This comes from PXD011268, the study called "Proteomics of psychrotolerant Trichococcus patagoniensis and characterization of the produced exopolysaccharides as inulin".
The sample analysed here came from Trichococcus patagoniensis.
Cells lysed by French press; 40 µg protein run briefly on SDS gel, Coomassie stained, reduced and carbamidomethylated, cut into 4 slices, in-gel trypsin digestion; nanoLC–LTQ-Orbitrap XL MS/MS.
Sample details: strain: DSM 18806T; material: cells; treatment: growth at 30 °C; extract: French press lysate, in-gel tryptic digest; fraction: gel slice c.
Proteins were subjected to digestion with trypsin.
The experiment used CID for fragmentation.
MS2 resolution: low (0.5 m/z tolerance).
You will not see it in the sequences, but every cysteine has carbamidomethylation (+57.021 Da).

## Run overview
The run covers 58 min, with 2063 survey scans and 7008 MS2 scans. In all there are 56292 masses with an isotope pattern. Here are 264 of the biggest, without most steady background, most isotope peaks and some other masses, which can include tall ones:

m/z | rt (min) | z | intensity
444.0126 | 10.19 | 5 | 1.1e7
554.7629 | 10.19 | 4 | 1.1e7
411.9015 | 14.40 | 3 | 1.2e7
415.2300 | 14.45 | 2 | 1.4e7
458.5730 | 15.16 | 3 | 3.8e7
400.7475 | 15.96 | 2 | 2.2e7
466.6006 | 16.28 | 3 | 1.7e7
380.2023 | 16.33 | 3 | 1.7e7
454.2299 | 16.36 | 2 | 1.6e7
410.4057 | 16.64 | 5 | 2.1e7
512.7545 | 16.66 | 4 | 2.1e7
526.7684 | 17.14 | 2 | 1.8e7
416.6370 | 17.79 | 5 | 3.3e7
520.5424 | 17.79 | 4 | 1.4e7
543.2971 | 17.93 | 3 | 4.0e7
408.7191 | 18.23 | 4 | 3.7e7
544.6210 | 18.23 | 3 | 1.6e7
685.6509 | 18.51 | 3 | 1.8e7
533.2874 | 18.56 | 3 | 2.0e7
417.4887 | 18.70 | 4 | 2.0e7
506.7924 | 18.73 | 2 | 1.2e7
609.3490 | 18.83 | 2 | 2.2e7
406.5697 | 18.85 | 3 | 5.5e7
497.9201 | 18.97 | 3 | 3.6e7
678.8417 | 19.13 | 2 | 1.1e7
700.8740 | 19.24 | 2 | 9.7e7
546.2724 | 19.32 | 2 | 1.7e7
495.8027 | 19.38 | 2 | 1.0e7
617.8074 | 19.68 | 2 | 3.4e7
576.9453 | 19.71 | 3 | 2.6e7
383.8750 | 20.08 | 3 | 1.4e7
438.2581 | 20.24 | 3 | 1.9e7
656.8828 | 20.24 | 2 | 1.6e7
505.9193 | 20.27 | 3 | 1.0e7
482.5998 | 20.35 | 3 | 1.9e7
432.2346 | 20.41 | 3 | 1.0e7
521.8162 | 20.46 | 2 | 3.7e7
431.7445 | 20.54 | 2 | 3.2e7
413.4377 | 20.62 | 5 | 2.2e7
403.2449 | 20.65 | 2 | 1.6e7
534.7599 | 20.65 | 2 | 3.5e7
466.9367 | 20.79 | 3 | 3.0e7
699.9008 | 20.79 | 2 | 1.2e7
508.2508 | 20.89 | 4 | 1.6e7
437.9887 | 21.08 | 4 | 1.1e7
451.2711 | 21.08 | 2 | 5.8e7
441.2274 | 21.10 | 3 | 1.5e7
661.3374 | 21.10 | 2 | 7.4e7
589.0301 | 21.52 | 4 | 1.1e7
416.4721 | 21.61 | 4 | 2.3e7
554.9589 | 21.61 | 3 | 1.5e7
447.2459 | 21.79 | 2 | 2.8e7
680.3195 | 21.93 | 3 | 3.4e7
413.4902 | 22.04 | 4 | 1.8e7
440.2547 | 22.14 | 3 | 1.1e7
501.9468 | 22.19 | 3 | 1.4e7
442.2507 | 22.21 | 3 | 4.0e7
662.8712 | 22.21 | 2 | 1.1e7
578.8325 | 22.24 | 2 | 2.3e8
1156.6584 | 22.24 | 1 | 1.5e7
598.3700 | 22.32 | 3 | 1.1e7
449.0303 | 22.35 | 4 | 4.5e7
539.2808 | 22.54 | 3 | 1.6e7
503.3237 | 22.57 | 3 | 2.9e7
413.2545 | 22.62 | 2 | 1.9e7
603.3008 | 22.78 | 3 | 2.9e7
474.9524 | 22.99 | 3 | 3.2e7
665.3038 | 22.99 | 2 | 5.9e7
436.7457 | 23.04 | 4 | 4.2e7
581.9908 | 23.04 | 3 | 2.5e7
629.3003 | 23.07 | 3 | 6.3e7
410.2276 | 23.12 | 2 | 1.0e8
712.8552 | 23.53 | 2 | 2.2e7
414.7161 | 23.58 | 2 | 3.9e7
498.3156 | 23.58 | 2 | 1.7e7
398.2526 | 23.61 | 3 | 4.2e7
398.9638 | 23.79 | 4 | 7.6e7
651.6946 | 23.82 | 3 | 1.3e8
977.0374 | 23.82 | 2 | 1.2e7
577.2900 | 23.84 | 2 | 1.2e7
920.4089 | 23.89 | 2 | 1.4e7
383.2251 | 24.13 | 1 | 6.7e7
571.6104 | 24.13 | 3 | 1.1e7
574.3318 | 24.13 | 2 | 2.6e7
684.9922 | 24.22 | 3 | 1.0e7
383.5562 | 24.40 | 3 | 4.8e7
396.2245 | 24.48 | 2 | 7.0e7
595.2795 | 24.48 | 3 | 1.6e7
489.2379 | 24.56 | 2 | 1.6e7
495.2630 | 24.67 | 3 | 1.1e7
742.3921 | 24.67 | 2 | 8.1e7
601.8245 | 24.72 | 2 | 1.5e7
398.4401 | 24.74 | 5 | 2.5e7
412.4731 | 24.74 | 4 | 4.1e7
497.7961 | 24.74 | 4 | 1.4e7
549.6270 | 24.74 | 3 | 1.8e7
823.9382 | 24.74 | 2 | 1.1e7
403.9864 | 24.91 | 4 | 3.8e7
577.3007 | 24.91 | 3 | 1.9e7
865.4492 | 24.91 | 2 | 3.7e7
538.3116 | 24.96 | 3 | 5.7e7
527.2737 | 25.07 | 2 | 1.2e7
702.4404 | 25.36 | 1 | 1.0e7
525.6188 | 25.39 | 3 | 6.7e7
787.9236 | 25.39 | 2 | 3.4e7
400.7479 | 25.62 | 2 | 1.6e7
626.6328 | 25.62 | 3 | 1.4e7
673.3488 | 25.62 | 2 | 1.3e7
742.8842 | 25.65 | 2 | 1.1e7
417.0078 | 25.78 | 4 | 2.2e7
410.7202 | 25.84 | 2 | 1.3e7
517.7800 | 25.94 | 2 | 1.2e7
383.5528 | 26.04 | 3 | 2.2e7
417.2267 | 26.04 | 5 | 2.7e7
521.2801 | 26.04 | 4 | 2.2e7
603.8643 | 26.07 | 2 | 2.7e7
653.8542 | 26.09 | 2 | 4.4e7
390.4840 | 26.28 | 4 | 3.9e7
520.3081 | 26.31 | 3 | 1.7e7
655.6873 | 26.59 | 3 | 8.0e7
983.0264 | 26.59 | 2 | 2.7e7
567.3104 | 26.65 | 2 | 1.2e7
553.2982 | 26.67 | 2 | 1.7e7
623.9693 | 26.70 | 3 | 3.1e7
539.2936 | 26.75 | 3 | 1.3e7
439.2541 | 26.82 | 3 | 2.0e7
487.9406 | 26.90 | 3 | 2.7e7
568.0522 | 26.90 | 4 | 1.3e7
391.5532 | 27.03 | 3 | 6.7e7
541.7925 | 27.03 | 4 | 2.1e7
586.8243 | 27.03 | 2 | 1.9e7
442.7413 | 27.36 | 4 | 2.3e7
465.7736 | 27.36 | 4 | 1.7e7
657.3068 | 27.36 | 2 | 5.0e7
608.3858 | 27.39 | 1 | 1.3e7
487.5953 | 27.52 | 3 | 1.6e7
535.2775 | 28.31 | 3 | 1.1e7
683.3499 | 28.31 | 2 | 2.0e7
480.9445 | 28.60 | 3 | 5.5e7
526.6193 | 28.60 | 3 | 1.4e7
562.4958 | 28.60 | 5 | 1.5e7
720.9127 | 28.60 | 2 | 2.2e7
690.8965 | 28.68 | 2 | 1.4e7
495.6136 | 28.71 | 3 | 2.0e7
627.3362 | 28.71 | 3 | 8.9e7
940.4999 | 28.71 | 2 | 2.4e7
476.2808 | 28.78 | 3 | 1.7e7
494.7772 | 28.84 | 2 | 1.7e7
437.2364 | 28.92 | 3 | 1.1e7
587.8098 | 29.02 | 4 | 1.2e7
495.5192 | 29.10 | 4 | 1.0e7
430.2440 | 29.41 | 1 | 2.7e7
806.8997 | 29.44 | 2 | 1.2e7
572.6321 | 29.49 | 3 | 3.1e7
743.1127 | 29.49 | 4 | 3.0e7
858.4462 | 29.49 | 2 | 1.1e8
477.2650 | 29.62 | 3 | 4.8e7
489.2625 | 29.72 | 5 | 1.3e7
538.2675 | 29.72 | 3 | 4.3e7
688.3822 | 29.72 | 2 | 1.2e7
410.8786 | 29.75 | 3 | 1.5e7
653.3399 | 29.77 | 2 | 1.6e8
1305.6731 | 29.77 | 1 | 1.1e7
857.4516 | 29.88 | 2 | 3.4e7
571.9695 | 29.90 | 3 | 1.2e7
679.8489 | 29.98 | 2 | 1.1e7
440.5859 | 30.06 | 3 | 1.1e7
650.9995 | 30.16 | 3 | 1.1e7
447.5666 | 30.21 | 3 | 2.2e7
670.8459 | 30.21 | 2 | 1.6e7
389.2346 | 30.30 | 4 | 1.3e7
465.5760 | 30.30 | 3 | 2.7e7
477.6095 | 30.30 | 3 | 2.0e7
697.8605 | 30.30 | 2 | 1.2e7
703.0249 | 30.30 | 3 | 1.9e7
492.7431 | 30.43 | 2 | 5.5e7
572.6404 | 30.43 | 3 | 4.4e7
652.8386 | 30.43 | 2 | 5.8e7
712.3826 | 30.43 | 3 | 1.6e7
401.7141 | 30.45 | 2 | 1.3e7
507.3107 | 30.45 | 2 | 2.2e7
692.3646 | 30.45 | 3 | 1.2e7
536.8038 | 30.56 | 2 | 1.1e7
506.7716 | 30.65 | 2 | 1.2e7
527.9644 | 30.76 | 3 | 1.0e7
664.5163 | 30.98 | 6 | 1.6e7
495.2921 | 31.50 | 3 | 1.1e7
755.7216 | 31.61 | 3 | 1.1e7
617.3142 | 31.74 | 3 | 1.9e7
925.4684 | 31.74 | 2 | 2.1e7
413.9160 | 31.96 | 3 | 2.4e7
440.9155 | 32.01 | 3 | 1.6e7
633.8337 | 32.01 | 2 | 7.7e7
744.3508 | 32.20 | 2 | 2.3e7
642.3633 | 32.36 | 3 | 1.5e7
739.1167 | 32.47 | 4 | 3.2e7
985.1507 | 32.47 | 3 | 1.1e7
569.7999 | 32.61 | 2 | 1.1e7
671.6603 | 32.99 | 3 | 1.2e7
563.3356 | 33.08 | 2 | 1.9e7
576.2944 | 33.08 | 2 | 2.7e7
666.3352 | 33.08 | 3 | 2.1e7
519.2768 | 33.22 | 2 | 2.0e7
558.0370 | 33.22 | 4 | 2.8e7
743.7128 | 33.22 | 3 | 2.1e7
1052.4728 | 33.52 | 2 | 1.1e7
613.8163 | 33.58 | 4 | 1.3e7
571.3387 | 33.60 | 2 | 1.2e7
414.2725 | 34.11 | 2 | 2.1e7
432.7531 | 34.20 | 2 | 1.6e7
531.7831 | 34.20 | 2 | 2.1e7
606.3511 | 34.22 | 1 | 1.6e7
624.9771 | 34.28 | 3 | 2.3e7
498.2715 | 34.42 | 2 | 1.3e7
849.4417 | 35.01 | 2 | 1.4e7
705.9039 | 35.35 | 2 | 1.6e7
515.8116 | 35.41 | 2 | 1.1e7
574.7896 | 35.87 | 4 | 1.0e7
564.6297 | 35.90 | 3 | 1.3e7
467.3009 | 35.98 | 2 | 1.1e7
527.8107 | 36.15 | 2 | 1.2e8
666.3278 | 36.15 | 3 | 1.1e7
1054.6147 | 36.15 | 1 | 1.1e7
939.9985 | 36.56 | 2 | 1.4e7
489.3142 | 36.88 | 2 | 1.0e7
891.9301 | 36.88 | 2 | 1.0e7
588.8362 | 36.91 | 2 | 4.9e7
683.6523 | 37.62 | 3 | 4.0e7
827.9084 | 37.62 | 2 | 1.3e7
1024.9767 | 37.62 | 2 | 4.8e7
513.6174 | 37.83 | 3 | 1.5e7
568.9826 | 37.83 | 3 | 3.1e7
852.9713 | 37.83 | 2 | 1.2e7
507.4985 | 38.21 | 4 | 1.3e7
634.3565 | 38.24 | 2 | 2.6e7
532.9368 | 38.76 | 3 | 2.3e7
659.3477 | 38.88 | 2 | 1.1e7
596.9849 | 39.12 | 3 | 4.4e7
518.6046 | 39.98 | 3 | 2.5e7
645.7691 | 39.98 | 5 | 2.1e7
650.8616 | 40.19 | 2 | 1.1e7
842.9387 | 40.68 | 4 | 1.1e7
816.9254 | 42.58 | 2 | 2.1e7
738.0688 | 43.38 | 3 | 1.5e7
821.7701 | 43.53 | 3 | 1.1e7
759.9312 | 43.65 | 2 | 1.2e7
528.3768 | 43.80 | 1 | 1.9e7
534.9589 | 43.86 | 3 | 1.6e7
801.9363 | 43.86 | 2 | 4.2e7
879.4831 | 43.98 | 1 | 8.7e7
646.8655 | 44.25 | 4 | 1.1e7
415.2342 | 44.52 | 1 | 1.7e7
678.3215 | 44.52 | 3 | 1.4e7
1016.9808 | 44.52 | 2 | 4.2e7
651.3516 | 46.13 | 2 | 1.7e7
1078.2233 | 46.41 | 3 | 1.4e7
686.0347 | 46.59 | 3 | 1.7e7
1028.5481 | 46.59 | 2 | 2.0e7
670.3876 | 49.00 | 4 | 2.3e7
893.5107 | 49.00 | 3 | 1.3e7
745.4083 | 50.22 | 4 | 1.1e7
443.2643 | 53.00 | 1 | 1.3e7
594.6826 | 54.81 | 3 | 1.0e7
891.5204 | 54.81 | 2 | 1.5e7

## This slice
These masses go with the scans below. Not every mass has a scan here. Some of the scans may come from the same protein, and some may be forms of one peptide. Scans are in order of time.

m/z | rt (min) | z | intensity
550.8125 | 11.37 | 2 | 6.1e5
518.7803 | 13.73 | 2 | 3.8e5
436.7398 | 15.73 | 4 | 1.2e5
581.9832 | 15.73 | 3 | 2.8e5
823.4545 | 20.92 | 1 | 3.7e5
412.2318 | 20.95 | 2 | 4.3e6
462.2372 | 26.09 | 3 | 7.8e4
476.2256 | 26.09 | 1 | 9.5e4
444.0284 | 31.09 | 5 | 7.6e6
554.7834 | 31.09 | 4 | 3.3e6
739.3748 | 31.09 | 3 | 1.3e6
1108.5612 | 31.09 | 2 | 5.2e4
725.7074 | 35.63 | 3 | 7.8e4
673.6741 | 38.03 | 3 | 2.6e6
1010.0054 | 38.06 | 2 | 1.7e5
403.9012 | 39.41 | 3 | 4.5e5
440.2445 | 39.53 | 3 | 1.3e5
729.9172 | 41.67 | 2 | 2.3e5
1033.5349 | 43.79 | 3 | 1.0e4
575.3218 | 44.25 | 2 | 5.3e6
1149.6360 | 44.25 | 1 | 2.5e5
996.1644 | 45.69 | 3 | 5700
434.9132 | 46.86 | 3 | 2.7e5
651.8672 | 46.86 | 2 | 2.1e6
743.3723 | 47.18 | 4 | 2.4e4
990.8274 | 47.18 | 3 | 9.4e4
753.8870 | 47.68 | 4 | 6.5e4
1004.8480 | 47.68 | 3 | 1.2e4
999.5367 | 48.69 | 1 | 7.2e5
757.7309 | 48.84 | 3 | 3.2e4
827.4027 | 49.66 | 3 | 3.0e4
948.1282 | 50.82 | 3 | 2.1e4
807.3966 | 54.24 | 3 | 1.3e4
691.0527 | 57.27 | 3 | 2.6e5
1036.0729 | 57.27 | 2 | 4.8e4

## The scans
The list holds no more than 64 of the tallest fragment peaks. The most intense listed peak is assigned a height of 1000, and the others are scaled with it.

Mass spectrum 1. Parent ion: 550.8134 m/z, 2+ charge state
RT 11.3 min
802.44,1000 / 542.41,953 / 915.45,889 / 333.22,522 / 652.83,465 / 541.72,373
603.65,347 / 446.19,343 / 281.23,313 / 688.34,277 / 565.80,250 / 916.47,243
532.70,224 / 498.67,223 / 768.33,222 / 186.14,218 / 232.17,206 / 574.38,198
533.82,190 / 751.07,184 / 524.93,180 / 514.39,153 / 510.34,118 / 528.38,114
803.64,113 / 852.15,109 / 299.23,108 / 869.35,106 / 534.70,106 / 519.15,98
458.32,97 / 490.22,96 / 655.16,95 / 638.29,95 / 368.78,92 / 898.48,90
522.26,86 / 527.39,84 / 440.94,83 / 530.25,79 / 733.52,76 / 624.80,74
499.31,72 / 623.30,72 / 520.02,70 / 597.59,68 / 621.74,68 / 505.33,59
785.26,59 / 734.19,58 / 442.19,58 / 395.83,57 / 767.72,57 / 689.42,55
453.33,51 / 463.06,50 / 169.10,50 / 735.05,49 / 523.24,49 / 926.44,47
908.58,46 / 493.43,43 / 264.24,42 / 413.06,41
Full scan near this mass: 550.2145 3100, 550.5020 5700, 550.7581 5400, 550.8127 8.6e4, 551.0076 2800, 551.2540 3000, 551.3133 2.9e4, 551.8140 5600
Peak labels: y2 at 232.17 | y3 at 333.22 | y4 at 446.19 | y5 at 574.38 | y6 at 688.34 | y7 at 802.44 | y8 at 915.45 | y8^2+ at 458.32 | y9^2+ at 522.26 | b2 at 186.14 | b3 at 299.23 | b5 at 527.39 | b7 at 768.33 | b8 at 869.35 | b9 at 926.44 | b2-NH3 at 169.10 | b3-H2O at 281.23 | b5-NH3 at 510.34 | b6-NH3 at 638.29 | b9-H2O at 908.58 | a5 at 499.31 | y8-NH3 or a9 at 898.48 | prec-H2O^2+ at 541.72 | y6 iso1 at 689.42 | y8 iso1 at 916.47
Peptide call: GKLNNQITGR (99%)

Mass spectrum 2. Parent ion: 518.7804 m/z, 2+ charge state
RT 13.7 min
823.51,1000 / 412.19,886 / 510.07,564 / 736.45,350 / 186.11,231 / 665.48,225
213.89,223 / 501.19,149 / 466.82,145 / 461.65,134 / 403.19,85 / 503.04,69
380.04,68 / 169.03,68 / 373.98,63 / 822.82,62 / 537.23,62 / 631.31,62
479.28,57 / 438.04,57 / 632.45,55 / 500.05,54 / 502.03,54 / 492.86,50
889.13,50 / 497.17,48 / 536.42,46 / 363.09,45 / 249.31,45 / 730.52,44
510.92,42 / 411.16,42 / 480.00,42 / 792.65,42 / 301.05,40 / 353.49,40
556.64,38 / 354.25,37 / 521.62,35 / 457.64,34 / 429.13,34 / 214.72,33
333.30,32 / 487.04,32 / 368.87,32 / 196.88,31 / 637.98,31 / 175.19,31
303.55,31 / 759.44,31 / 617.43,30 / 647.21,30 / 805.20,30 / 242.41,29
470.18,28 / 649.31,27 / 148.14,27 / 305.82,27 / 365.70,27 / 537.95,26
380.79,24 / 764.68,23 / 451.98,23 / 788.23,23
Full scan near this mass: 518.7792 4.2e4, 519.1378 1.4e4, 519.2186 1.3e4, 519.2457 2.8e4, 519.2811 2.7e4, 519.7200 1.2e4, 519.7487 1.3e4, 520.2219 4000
Peak labels: y1 at 175.19 | y6 at 665.48 | y7 at 736.45 | y8 at 823.51 | y9^2+ at 461.65 | b2 at 213.89 | b3 at 301.05 | b5 at 429.13 | y8-H2O^2+ at 403.19 | b5-H2O at 411.16 | a2 at 186.11 | y8^2+ or b5-NH3 at 412.19 | prec-H2O^2+ at 510.07
Peptide call: NVSAGSFAKR (99%)

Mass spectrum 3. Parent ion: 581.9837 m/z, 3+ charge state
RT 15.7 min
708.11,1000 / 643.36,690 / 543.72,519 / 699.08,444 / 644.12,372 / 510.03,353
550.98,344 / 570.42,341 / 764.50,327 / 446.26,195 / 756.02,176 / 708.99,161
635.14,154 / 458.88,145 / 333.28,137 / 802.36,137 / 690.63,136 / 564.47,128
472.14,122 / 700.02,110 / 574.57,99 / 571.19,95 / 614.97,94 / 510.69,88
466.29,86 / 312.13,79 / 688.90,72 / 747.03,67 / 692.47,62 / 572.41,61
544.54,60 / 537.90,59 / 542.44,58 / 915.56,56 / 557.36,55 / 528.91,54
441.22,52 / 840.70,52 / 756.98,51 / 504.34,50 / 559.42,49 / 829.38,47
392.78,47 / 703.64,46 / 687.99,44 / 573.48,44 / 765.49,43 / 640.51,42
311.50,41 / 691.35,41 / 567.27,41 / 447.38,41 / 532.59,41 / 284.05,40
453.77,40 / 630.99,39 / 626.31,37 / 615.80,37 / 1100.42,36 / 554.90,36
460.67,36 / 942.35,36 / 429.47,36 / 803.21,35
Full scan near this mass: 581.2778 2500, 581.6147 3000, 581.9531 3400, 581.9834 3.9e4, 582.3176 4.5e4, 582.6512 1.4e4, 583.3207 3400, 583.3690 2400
Relative to scan 1, this peptide measures about 643.32 Da heavier. The peaks in common include that scan's y3, y4, y5, y7 and y8. Moved by the same mass: that scan's b2 to 829.38 (b8 here), b3 to 942.35 (b9 here).
Peak labels: y3 at 333.28 | y4 at 446.26 | y5 at 574.57 | y7 at 802.36 | y8 at 915.56 | y10^2+ at 550.98 | y11^2+ at 614.97 | y12^2+ at 643.36 | y13^2+ at 708.11 | y14^2+ at 764.50 | y14^3+ at 510.03 | y15^3+ at 543.72 | b8 at 829.38 | b9 at 942.35 | b10^2+ at 528.91 | y13-H2O^2+ at 699.08 | b3-H2O at 312.13 | b4-H2O at 441.22 | b6-H2O at 626.31 | b9^2+ or y13^3+ at 472.14 | y4 iso1 at 447.38 | y7 iso1 at 803.21
Peptide call: DTIEGKGKLNNQITGR (99%)

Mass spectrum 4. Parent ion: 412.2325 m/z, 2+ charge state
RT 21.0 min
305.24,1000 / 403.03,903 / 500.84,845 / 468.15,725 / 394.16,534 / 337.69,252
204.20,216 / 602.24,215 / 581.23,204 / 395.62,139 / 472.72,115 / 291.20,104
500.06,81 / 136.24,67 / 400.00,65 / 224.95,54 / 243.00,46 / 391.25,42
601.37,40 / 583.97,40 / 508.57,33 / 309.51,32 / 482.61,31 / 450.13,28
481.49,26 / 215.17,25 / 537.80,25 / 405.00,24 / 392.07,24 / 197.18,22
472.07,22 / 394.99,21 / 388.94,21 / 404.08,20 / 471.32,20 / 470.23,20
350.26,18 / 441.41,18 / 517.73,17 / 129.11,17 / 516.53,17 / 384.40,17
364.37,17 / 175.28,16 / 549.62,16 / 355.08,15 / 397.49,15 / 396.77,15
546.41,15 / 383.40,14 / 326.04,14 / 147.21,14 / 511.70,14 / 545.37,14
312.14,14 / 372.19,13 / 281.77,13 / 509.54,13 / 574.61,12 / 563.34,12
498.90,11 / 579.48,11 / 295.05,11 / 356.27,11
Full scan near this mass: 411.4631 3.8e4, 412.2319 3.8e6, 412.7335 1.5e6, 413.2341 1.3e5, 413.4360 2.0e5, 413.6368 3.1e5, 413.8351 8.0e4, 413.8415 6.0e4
Peak labels: y2 at 204.20 | y3 at 305.24 | y4 at 468.15 | y5 at 581.23 | y5^2+ at 291.20 | b2 at 243.00 | y4-H2O at 450.13 | b2-H2O at 224.95 | b5-H2O at 602.24 | a2 at 215.17 | prec-H2O^2+ at 403.03
Peptide call: ELLYTGK (95%)

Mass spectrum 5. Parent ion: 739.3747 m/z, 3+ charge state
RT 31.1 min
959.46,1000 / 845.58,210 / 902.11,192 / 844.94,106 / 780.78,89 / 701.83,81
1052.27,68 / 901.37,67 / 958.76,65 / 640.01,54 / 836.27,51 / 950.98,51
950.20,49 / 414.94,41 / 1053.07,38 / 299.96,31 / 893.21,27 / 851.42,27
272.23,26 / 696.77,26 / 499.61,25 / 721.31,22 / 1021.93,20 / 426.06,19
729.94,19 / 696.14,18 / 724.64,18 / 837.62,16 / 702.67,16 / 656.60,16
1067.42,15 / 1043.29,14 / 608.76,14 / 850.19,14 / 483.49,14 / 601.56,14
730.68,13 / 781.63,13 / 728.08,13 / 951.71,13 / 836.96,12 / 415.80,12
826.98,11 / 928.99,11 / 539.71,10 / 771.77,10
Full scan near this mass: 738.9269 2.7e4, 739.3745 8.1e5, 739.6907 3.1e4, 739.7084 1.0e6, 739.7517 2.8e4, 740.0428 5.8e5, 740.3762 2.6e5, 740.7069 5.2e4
Peak labels: y12^2+ at 780.78 | y13^2+ at 844.94 | y14^2+ at 901.37 | y15^2+ at 959.46 | y16^2+ at 1052.27 | y16^3+ at 701.83 | y15-H2O^2+ at 950.20 | a2 at 272.23
Peptide call: LWDIETNEHLDKDIYRR (99%)

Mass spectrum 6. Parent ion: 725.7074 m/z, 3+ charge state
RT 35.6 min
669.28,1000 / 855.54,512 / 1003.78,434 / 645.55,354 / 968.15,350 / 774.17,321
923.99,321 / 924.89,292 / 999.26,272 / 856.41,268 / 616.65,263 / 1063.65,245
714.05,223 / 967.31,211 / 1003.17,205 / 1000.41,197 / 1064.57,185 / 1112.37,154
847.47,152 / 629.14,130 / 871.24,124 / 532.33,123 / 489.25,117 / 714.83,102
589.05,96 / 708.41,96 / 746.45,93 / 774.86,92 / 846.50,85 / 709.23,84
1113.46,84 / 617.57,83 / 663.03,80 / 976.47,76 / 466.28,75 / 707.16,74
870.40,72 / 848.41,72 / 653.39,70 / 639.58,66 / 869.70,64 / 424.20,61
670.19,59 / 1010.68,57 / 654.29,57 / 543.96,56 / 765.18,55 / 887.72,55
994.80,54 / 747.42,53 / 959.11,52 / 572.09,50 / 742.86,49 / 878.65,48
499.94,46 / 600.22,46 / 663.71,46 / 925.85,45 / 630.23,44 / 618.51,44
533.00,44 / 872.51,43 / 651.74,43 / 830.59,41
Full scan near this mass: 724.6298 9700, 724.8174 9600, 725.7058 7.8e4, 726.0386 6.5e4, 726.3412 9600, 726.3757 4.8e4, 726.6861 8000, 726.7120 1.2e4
Peak labels: y4 at 489.25 | y6 at 746.45 | y7 at 847.47 | y8 at 976.47 | y9^2+ at 532.33 | y10^2+ at 589.05 | y11^2+ at 653.39 | y13^2+ at 774.17 | y14^2+ at 855.54 | y15^2+ at 923.99 | y16^2+ at 967.31 | y16^3+ at 645.55 | y17^2+ at 1003.17 | y17^3+ at 669.28 | b5 at 466.28 | b6 at 629.14 | b8 at 870.40 | b9 at 999.26 | b10 at 1112.37 | y12-H2O^2+ at 708.41 | y14-H2O^2+ at 846.50 | b6 iso1 at 630.23 | y6 iso1 at 747.42 | y7 iso1 at 848.41 | b9 iso1 at 1000.41 | b10 iso1 at 1113.46
Peptide call: GIASHYLQELSETEQSVKR (99%)

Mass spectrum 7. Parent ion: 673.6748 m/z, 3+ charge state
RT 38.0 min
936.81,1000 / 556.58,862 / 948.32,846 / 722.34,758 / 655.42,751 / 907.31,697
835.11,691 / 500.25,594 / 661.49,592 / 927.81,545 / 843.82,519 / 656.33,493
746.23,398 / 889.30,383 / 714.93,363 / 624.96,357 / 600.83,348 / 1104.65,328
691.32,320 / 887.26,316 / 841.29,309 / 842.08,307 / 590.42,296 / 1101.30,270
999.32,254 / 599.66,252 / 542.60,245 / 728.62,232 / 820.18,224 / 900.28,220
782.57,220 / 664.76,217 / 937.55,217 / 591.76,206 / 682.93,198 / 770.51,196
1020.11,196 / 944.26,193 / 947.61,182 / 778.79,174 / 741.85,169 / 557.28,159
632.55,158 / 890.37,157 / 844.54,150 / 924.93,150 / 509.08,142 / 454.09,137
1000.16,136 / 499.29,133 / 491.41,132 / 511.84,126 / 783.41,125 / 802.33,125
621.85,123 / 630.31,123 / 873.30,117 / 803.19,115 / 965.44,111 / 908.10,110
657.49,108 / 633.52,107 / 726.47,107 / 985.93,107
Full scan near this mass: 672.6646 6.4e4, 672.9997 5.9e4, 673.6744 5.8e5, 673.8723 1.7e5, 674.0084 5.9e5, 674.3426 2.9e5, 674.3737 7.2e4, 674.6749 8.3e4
Against scan 6, the neutral mass is about 156.10 Da lighter. Recurring here: that scan's b9. Moved by the same mass, divided by the ion's charge: that scan's y6 to 590.42 (y5 here), y7 to 691.32 (y6 here), y8 to 820.18 (y7 here), y16^2+ to 889.30 (y15^2+ here), y17^2+ to 924.93 (y16^2+ here).
Peak labels: y5 at 590.42 | y6 at 691.32 | y7 at 820.18 | y8 at 907.31 | y15^2+ at 889.30 | y16^2+ at 924.93 | b9 at 999.32 | b9^2+ at 500.25 | b10^2+ at 556.58 | b12^2+ at 664.76 | b15^2+ at 843.82 | b16^2+ at 887.26 | b17^2+ at 936.81 | y7-H2O at 802.33 | b9 iso1 at 1000.16
Peptide call: GIASHYLQELSETEQSVK (99%)

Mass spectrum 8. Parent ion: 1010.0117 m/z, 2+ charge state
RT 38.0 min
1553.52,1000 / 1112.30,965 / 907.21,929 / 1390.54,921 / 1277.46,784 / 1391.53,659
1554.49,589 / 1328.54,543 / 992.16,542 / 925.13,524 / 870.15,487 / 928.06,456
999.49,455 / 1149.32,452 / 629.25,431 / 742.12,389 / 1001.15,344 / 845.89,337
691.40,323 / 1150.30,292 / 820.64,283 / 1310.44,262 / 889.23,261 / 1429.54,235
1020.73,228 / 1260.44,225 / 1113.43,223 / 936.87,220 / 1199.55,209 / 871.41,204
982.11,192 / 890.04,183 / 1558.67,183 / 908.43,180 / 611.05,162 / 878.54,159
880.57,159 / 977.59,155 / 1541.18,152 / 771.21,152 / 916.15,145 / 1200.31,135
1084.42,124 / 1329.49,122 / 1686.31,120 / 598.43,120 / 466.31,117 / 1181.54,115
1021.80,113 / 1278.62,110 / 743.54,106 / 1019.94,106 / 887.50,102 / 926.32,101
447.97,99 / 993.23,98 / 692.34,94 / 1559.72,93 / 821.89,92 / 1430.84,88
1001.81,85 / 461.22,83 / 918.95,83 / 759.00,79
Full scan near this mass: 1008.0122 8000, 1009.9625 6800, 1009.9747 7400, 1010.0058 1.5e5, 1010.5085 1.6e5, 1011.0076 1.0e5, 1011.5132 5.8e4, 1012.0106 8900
The same neutral mass as scan 7, at another charge and at about the same time. Recurring here: scan 7's b9, b16^2+, b17^2+, y6, y8 and y16^2+.
Peak labels: y4 at 461.22 | y6 at 691.40 | y8 at 907.21 | y10 at 1149.32 | y11 at 1277.46 | y12 at 1390.54 | y13 at 1553.52 | y14^2+ at 845.89 | y16^2+ at 925.13 | b5 at 466.31 | b6 at 629.25 | b7 at 742.12 | b8 at 870.15 | b9 at 999.49 | b10 at 1112.30 | b11 at 1199.55 | b12 at 1328.54 | b13 at 1429.54 | b14 at 1558.67 | b16^2+ at 887.50 | b17^2+ at 936.87 | y11-NH3 at 1260.44 | b5-H2O at 447.97 | b6-H2O at 611.05 | b11-H2O at 1181.54 | b12-H2O at 1310.44 | y8-H2O or y15^2+ at 889.23 | prec-H2O^2+ at 1001.15 | y6 iso1 at 692.34 | b10 iso1 at 1113.43 | y10 iso1 at 1150.30 | y11 iso1 at 1278.62 | b12 iso1 at 1329.49 | y12 iso1 at 1391.53 | y13 iso1 at 1554.49 | b14 iso1 at 1559.72
Peptide call: GIASHYLQELSETEQSVK (99%)

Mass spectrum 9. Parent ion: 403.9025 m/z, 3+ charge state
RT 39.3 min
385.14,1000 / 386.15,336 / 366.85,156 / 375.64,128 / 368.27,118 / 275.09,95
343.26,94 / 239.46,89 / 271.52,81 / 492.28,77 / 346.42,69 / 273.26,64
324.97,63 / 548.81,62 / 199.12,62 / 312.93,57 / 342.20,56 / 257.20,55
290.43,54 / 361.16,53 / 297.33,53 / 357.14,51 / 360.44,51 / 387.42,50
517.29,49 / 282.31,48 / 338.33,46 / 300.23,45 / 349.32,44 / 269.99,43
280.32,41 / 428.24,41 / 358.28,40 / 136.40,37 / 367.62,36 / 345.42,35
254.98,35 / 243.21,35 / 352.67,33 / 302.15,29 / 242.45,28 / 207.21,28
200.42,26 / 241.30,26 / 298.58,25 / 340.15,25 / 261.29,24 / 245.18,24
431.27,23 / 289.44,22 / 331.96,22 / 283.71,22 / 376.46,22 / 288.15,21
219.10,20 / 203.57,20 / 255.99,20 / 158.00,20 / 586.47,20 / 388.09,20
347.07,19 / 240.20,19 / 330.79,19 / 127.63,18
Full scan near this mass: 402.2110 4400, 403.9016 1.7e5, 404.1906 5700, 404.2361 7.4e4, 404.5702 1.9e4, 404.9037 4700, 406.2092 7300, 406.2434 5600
Peak labels: b3 at 342.20
Peptide call: LIDFKIEFGK (60%)

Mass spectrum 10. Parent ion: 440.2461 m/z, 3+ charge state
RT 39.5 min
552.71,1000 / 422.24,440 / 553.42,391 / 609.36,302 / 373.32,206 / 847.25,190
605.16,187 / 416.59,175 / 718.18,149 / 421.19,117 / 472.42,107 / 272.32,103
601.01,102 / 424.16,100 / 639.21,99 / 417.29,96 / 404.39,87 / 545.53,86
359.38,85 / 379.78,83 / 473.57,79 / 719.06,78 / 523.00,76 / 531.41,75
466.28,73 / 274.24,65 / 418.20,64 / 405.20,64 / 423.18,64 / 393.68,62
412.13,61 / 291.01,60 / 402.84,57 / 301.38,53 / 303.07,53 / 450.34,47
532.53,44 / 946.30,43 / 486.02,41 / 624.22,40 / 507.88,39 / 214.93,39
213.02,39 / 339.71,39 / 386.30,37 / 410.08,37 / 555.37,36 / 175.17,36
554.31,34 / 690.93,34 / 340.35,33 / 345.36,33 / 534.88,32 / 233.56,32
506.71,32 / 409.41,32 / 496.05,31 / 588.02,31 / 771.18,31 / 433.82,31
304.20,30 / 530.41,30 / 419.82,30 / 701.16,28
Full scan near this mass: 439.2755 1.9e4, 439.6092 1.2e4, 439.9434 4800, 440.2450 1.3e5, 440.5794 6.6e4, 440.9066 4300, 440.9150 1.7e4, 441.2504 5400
Peak labels: y3 at 373.32 | y4 at 472.42 | y9^2+ at 553.42 | b5 at 605.16 | b6 at 718.18 | b6^2+ at 359.38 | b7 at 847.25 | b7^2+ at 424.16 | b8 at 946.30 | y5 or y10-H2O^2+ at 601.01 | b6 iso1 at 719.06
Peptide call: VNM[+15.9949]FPLEVVVR (99%)

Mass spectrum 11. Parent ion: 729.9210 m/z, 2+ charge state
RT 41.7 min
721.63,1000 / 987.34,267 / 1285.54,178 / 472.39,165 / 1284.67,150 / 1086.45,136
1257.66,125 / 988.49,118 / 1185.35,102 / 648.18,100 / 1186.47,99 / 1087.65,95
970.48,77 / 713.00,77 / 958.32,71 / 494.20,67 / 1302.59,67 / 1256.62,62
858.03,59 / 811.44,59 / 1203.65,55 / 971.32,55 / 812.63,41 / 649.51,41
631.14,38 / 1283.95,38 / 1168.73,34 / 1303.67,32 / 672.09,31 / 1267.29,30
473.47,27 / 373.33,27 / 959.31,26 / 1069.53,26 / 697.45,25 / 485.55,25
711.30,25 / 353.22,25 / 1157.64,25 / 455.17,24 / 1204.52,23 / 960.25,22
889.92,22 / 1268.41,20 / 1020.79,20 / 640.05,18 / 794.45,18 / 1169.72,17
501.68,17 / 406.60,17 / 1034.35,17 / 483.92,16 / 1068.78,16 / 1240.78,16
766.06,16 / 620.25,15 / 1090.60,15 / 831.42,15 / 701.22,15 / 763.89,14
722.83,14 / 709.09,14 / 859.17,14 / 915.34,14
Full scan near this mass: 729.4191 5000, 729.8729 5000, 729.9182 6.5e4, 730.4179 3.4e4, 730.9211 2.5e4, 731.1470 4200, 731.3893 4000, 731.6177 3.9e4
Relative to scan 10, the neutral mass is about 140.11 Da heavier. Shared peaks include scan 10's y4. Shifted by that mass: that scan's b7 to 987.34 (b8 here), b8 to 1086.45 (b9 here).
Peak labels: y4 at 472.39 | y7 at 811.44 | y8 at 958.32 | y10 at 1203.65 | y11 at 1302.59 | b5 at 648.18 | b8 at 987.34 | b9 at 1086.45 | b10 at 1185.35 | b11 at 1284.67 | y4-NH3 at 455.17 | y6-NH3 at 697.45 | y11-NH3 at 1285.54 | b3-NH3 at 353.22 | b5-NH3 at 631.14 | b8-NH3 at 970.48 | b9-NH3 at 1069.53 | a11 at 1256.62 | prec-NH3^2+ at 721.63 | y4 iso1 at 473.47 | y8 iso1 at 959.31 | b8-NH3 iso1 at 971.32 | b8 iso1 at 988.49 | b9 iso1 at 1087.65 | y10 iso1 at 1204.52 | y11 iso1 at 1303.67
Peptide call: RVNMFPLEVVVR (99%)

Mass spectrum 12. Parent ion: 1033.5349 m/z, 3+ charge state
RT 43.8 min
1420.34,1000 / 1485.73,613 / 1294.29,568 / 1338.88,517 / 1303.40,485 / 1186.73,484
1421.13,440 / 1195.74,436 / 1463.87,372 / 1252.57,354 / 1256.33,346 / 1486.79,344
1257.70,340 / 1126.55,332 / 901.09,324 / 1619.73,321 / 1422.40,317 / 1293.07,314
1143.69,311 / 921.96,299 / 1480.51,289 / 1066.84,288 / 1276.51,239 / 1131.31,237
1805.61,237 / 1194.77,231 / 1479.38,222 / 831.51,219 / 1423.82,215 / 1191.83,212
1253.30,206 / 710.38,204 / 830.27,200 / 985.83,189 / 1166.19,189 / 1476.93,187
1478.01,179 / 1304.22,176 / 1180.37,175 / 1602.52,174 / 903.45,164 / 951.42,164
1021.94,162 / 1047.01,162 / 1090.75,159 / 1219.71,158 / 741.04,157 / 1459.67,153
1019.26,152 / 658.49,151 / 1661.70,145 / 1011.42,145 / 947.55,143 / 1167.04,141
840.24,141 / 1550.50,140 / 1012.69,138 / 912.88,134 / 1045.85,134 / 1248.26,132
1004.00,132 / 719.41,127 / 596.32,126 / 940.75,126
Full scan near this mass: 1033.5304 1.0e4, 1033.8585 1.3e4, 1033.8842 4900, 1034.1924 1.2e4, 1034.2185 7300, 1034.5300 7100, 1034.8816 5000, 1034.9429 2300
Peak labels: y8 at 830.27 | y9 at 901.09 | y12 at 1256.33 | y13^2+ at 710.38 | y15 at 1619.73 | y16 at 1805.61 | y16^2+ at 903.45 | y19^2+ at 1066.84 | y20^2+ at 1131.31 | y21^2+ at 1194.77 | y22^2+ at 1252.57 | y23^2+ at 1303.40 | y24^2+ at 1338.88 | y25^2+ at 1420.34 | y26^2+ at 1485.73 | b10 at 1180.37 | b12 at 1479.38 | b13 at 1550.50 | b14^2+ at 840.24 | b15^2+ at 921.96 | y15-NH3 at 1602.52 | b15-H2O^2+ at 912.88
Peptide call: KMYATDQENVLWAEYLNQATALNGVKK (99%)

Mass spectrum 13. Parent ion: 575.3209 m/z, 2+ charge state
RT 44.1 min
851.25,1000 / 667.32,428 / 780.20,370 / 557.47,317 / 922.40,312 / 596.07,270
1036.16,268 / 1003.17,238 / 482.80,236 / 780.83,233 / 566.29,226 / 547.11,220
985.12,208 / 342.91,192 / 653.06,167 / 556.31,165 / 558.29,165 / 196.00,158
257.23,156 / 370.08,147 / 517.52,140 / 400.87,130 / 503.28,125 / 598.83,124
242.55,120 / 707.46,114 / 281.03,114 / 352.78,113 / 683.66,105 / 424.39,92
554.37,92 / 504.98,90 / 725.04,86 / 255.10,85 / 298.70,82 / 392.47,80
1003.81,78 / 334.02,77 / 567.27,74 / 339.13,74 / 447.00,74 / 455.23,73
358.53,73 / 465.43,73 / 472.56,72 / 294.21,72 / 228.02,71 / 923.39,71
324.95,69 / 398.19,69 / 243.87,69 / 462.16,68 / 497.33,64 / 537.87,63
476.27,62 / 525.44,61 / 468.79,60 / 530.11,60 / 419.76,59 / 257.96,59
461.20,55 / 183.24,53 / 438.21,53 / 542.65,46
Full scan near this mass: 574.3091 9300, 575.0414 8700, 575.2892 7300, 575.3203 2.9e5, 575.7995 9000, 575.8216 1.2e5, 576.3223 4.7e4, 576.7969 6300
Peak labels: y2 at 294.21 | y5 at 667.32 | y5^2+ at 334.02 | y6 at 780.20 | y7 at 851.25 | y8 at 922.40 | y9 at 1036.16 | b2 at 228.02 | b4 at 370.08 | b6 at 596.07 | b7 at 725.04 | b9 at 1003.17 | b3-H2O at 281.03 | b4-NH3 at 352.78 | prec-H2O^2+ at 566.29 | y8 iso1 at 923.39
Peptide call: INAALIEMFK (99%)

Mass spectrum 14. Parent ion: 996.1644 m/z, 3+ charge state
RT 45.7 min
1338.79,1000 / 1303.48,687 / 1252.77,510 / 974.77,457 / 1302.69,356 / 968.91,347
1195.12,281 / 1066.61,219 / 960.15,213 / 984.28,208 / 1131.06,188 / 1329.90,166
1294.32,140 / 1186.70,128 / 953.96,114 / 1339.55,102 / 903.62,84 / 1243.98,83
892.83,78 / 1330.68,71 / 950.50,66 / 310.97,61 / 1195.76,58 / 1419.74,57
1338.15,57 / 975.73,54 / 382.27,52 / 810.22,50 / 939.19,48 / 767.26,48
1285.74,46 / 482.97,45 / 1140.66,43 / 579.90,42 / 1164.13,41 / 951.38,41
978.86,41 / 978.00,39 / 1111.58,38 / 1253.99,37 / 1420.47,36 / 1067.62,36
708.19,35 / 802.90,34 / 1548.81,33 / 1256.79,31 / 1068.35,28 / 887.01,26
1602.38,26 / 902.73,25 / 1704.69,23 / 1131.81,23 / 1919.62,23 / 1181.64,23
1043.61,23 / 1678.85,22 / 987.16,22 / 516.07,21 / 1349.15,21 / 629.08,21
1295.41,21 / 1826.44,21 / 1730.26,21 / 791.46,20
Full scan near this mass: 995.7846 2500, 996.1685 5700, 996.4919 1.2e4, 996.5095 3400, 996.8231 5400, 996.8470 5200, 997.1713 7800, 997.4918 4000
Compared with scan 12, the neutral mass is about 112.11 Da lighter. The peaks in common include that scan's y12, y16^2+, y19^2+, y20^2+, y21^2+, y22^2+, y23^2+ and y24^2+. Shifted by that mass: that scan's b10 to 1068.35 (b9 here).
Peak labels: y12 at 1256.79 | y13 at 1419.74 | y14 at 1548.81 | y15^2+ at 810.22 | y16^2+ at 903.62 | y17^2+ at 960.15 | y19^2+ at 1066.61 | y20^2+ at 1131.06 | y21^2+ at 1195.12 | y22^2+ at 1252.77 | y23^2+ at 1303.48 | y24^2+ at 1338.79 | y24^3+ at 892.83 | b2 at 310.97 | b4 at 482.97 | b9 at 1068.35 | b17^2+ at 1043.61 | y23-H2O^2+ at 1294.32 | b6-H2O at 708.19 | y22-H2O^2+ or y22-NH3^2+ at 1243.98 | y24-H2O^2+ or y24-NH3^2+ at 1329.90
Peptide call: M[+15.9949]YATDQENVLWAEYLNQATALNGVKK (99%)

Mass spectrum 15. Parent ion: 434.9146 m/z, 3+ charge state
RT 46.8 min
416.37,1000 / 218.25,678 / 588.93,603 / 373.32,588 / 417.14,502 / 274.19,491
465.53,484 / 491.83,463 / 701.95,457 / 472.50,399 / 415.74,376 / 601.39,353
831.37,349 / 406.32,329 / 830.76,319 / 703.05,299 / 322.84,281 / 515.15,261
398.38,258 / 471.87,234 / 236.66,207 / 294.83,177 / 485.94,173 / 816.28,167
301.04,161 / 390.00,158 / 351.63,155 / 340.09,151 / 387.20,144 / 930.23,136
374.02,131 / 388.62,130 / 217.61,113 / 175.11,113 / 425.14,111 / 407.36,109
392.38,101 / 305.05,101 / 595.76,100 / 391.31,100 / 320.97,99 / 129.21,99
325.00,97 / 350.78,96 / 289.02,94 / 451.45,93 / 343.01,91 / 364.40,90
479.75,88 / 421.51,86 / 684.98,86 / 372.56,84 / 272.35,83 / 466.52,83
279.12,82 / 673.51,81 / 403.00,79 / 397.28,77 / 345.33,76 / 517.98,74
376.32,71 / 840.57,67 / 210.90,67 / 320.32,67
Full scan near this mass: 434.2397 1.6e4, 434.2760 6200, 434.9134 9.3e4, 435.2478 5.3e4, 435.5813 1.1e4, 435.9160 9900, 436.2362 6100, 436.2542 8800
Compared with scan 10, the neutral mass is about 15.99 Da lighter. The peaks in common include that scan's y3 and y4. Shifted by that mass, divided by the ion's charge: scan 10's b6^2+ to 351.63, b7 to 831.37, b7^2+ to 416.37.
Peak labels: y1 at 175.11 | y2 at 274.19 | y3 at 373.32 | y4 at 472.50 | y4^2+ at 236.66 | y5 at 601.39 | y5^2+ at 301.04 | y7^2+ at 406.32 | y8^2+ at 479.75 | b3 at 345.33 | b6^2+ at 351.63 | b7 at 831.37 | b7^2+ at 416.37 | b8^2+ at 465.53 | b9^2+ at 515.15 | y7-H2O^2+ at 397.28
Peptide call: VNMFPLEVVVR (99%)

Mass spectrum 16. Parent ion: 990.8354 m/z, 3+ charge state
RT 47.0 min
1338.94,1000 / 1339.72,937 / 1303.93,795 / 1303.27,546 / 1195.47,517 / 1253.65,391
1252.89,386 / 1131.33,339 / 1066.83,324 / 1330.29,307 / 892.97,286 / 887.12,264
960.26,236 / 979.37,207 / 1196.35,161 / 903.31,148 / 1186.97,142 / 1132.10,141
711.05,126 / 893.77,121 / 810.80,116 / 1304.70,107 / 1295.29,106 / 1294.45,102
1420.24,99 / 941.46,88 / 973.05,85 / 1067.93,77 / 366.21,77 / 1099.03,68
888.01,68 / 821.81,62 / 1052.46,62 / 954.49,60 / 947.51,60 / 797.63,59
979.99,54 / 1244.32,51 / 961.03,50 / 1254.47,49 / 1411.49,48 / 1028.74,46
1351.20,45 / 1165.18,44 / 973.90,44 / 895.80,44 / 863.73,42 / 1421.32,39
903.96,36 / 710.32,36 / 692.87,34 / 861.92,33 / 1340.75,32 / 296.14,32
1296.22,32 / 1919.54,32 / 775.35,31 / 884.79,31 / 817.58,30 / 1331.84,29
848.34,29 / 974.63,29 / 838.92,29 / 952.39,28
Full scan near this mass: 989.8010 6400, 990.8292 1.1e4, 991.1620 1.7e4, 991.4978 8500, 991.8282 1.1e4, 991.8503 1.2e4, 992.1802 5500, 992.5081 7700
Compared with scan 14, the neutral mass is about 15.99 Da lighter. Shared peaks include scan 14's y17^2+, y19^2+, y20^2+, y21^2+, y22^2+, y23^2+, y24^2+ and y24^3+. Shifted by that mass: scan 14's b9 to 1052.46.
Peak labels: y15^2+ at 810.80 | y16^2+ at 903.31 | y17^2+ at 960.26 | y19^2+ at 1066.83 | y20^2+ at 1131.33 | y21^2+ at 1195.47 | y22^2+ at 1252.89 | y23^2+ at 1303.27 | y24^2+ at 1338.94 | y24^3+ at 892.97 | y25^2+ at 1420.24 | b3 at 366.21 | b6 at 710.32 | b9 at 1052.46 | y23-H2O^2+ at 1294.45
Peptide call: MYATDQENVLWAEYLNQATALNGVKK (90%)

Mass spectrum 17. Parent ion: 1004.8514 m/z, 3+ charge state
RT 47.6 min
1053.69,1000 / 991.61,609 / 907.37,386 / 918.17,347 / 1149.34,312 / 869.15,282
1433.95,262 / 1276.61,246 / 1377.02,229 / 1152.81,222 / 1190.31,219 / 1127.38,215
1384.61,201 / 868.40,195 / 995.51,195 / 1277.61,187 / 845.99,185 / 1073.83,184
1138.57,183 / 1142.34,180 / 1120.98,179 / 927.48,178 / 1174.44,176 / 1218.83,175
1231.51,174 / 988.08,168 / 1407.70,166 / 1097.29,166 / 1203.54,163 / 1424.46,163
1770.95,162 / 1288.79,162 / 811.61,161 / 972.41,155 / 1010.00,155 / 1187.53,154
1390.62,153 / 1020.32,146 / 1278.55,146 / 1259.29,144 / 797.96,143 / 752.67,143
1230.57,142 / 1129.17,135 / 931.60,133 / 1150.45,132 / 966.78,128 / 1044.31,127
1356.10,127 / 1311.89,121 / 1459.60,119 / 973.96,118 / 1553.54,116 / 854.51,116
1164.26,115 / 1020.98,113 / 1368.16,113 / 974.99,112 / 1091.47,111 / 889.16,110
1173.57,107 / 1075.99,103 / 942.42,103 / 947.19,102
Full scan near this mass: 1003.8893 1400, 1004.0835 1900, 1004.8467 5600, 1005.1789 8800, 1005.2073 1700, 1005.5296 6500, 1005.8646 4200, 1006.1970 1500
Against scan 8, this peptide measures about 993.52 Da heavier. Recurring here: scan 8's y8, y10, y12, y13 and y14^2+. Shifted by that mass, divided by the ion's charge: scan 8's b5 to 1459.60 (b13 here), b16^2+ to 1384.61 (b24^2+ here), b17^2+ to 1433.95 (b25^2+ here).
Peak labels: y8 at 907.37 | y9 at 1020.32 | y10 at 1149.34 | y12 at 1390.62 | y13 at 1553.54 | y14^2+ at 845.99 | y18^2+ at 1010.00 | y20^2+ at 1138.57 | y21^2+ at 1174.44 | y22^2+ at 1230.57 | y24^2+ at 1377.02 | y24^3+ at 918.17 | b13 at 1459.60 | b15^2+ at 868.40 | b18^2+ at 1053.69 | b19^2+ at 1097.29 | b22^2+ at 1276.61 | b24^2+ at 1384.61 | b25^2+ at 1433.95 | b17-H2O^2+ at 988.08 | y10 iso1 at 1150.45
Peptide call: IFEYLAEKGIASHYLQELSETEQSVK (99%)

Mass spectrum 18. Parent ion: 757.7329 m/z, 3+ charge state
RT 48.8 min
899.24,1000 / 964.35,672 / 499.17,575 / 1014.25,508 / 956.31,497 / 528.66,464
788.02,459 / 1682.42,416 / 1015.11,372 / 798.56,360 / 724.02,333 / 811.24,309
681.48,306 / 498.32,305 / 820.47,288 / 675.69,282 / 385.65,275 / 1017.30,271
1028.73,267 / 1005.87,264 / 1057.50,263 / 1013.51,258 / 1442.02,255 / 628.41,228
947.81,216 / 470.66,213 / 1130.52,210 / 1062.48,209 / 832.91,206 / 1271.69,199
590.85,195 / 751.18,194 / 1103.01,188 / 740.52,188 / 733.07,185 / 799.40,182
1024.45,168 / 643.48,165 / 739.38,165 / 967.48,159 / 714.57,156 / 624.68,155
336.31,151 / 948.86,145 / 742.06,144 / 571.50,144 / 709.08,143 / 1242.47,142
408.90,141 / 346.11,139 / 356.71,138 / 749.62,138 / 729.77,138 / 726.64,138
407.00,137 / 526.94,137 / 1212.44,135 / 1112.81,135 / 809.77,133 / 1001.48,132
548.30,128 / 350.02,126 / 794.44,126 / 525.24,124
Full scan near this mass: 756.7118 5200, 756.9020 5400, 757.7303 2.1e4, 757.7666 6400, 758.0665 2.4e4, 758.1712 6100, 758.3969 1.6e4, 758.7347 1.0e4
Peak labels: y8 at 788.02 | y12 at 1130.52 | y20^2+ at 1028.73 | b11 at 1212.44 | b14^2+ at 742.06 | b15^2+ at 798.56 | b20^2+ at 1014.25 | y13-NH3 at 1242.47 | b8 or b18^2+ at 899.24
Peptide call: ITLEEIEALEADGVISGGMVPK (90%)

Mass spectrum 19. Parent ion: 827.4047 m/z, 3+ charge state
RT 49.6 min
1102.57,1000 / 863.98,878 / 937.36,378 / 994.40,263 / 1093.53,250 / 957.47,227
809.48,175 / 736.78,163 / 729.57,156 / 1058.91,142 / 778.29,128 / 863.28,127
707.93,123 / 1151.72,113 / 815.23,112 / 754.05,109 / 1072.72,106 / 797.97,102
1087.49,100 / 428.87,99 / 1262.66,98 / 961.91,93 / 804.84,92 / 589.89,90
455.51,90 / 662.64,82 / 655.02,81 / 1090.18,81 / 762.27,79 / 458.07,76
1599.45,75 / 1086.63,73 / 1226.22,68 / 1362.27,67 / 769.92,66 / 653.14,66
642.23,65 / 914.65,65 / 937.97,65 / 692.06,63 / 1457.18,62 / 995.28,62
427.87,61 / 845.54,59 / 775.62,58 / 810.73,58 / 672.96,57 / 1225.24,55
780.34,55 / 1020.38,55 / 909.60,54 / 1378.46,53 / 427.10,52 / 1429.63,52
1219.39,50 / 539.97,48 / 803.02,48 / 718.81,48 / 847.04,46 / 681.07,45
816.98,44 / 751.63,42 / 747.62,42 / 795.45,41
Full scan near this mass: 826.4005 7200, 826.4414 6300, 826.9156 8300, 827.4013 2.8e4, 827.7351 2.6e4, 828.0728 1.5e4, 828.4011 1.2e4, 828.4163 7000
Peak labels: y13 at 1429.63 | y15^2+ at 815.23 | y16^2+ at 863.98 | y17^2+ at 937.36 | y18^2+ at 994.40 | y19^2+ at 1058.91 | y20^2+ at 1102.57 | b14^2+ at 778.29 | y20-H2O^2+ at 1093.53 | b20-H2O^2+ at 1090.18
Peptide call: LYSENFPEAGVISFDLADLDHK (90%)

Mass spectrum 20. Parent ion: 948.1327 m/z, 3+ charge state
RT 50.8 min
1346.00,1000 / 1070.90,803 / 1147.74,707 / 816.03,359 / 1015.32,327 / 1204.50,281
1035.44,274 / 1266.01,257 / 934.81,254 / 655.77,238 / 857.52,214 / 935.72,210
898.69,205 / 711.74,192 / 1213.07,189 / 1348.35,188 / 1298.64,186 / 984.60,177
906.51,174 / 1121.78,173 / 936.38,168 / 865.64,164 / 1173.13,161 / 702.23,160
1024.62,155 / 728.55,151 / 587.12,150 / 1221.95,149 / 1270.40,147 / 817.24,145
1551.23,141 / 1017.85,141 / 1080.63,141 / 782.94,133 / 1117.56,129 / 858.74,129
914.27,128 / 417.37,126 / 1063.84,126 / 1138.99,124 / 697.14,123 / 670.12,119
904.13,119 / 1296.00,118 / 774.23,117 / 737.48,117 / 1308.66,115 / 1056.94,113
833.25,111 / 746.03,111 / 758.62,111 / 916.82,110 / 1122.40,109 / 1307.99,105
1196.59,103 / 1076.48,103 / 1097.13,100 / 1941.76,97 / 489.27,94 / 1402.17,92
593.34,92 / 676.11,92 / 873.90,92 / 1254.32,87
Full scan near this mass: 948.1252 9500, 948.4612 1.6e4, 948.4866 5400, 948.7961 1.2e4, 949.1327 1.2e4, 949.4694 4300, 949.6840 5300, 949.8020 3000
Peak labels: y4 at 417.37 | y10 at 1015.32 | b12^2+ at 711.74 | b15^2+ at 914.27 | b16 at 1941.76 | b18^2+ at 1070.90 | b19^2+ at 1121.78 | y14-H2O^2+ at 737.48 | b17^2+ or b9-NH3 at 1035.44 | b20-H2O^2+ or b10-H2O at 1147.74
Peptide call: MYATDQENVLWAEYLNQATALNGVK (90%)

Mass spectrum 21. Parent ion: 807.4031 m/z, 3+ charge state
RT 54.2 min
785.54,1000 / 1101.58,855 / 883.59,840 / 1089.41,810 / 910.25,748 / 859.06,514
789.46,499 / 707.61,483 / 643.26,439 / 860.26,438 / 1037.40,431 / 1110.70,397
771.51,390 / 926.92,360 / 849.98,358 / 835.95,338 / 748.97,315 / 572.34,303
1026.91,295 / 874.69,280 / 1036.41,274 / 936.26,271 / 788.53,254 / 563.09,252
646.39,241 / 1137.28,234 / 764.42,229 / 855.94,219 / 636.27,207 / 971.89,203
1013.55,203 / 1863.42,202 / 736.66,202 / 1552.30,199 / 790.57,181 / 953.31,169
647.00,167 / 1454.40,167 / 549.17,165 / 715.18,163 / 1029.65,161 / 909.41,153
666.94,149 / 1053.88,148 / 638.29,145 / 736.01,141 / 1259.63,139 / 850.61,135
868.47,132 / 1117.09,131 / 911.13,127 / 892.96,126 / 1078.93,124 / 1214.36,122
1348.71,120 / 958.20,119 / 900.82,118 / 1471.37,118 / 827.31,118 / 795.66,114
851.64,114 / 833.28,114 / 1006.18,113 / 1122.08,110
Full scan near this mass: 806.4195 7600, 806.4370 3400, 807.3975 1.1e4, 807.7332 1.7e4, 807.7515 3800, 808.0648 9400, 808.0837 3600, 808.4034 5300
Peak labels: y5 at 549.17 | y7 at 748.97 | y8 at 849.98 | y10 at 1006.18 | y12^2+ at 646.39 | y16^2+ at 868.47 | y19^2+ at 1053.88 | y20^2+ at 1110.70 | y21^3+ at 764.42 | b11^2+ at 643.26 | b12^2+ at 707.61 | b13 at 1471.37 | b13^2+ at 736.66 | b14^2+ at 785.54 | b15^2+ at 835.95 | b16^2+ at 892.96 | b17^2+ at 936.26 | b19^2+ at 1036.41 | b20^2+ at 1101.58 | b6-H2O at 666.94 | b15-H2O^2+ at 827.31 | b16-H2O^2+ at 883.59
Peptide call: EALEELSEEVREGVTLSEAMAK (99%)

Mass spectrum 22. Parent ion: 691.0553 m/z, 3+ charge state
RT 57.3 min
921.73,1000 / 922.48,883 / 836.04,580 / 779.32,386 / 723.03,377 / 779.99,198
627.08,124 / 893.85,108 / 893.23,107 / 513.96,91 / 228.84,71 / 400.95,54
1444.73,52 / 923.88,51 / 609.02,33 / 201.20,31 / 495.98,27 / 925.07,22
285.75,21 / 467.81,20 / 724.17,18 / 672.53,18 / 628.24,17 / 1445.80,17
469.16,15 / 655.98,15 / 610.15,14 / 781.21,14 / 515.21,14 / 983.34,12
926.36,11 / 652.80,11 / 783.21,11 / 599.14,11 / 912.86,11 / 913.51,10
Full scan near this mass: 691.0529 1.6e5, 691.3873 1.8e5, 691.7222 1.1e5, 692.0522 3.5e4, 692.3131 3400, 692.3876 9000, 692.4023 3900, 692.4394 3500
Peak labels: y12 at 1444.73 | y12^2+ at 723.03 | y13^2+ at 779.32 | y14^2+ at 836.04 | y15^2+ at 893.85 | y16^2+ at 921.73 | b2 at 228.84 | b3 at 285.75 | b4 at 400.95 | b5 at 513.96 | b6 at 627.08 | b5-H2O at 495.98 | b6 iso1 at 628.24 | y12 iso1 at 1445.80
Peptide call: DLGDLIPVYVEVLDRLNK (90%)

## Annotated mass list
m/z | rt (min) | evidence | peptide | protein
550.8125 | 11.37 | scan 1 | GKLNNQITGR | purC
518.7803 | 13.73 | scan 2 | NVSAGSFAKR | purC
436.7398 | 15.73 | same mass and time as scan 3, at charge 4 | DTIEGKGKLNNQITGR | purC
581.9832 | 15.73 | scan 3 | DTIEGKGKLNNQITGR | purC
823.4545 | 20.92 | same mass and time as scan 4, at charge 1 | ELLYTGK | purC
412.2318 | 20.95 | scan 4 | ELLYTGK | purC
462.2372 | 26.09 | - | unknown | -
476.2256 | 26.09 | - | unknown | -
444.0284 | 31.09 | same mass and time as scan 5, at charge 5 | LWDIETNEHLDKDIYRR | purC
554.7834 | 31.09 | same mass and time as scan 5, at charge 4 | LWDIETNEHLDKDIYRR | purC
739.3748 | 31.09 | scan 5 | LWDIETNEHLDKDIYRR | purC
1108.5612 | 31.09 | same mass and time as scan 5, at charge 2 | LWDIETNEHLDKDIYRR | purC
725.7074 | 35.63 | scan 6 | GIASHYLQELSETEQSVKR | purC
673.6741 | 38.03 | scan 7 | GIASHYLQELSETEQSVK | purC
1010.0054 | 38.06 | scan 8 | GIASHYLQELSETEQSVK | purC
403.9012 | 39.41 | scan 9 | LIDFKIEFGK (uncertain) | purC, if the peptide is right
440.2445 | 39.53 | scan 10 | VNM[+15.9949]FPLEVVVR | purC
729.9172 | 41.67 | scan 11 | RVNMFPLEVVVR | purC
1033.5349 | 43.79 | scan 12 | KMYATDQENVLWAEYLNQATALNGVKK | purC
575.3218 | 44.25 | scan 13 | INAALIEMFK | purC
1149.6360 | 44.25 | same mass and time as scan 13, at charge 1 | INAALIEMFK | purC
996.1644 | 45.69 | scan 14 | M[+15.9949]YATDQENVLWAEYLNQATALNGVKK | purC
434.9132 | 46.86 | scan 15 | VNMFPLEVVVR | purC
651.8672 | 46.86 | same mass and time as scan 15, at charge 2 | VNMFPLEVVVR | purC
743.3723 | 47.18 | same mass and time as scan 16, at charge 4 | MYATDQENVLWAEYLNQATALNGVKK | purC
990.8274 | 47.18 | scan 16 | MYATDQENVLWAEYLNQATALNGVKK | purC
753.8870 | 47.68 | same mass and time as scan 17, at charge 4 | IFEYLAEKGIASHYLQELSETEQSVK | purC
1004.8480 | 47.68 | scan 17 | IFEYLAEKGIASHYLQELSETEQSVK | purC
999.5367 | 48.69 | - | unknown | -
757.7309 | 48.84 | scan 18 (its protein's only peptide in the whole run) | ITLEEIEALEADGVISGGMVPK | argB (rests on one peptide)
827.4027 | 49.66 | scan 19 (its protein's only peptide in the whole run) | LYSENFPEAGVISFDLADLDHK | galK (rests on one peptide)
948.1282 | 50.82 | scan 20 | MYATDQENVLWAEYLNQATALNGVK | purC
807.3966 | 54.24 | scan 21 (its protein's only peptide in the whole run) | EALEELSEEVREGVTLSEAMAK | Type IV pilus assembly protein PilC (A0A2T5IQB3) (rests on one peptide)
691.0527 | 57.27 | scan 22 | DLGDLIPVYVEVLDRLNK | purC
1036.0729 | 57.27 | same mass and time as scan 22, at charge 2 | DLGDLIPVYVEVLDRLNK | purC

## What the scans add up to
- Scans 1, 2, 3, 4, 5, 6, 7, 8, 10, 11, 12, 13, 14, 15, 16, 17, 20 and 22: 15 peptides of Phosphoribosylaminoimidazole-succinocarboxamide synthase (purC, A0A2T5IIL1). These scans cover residues 5-11, 14-104, 158-167 and 201-235 of its 236 residues. Scan 9 may belong here too.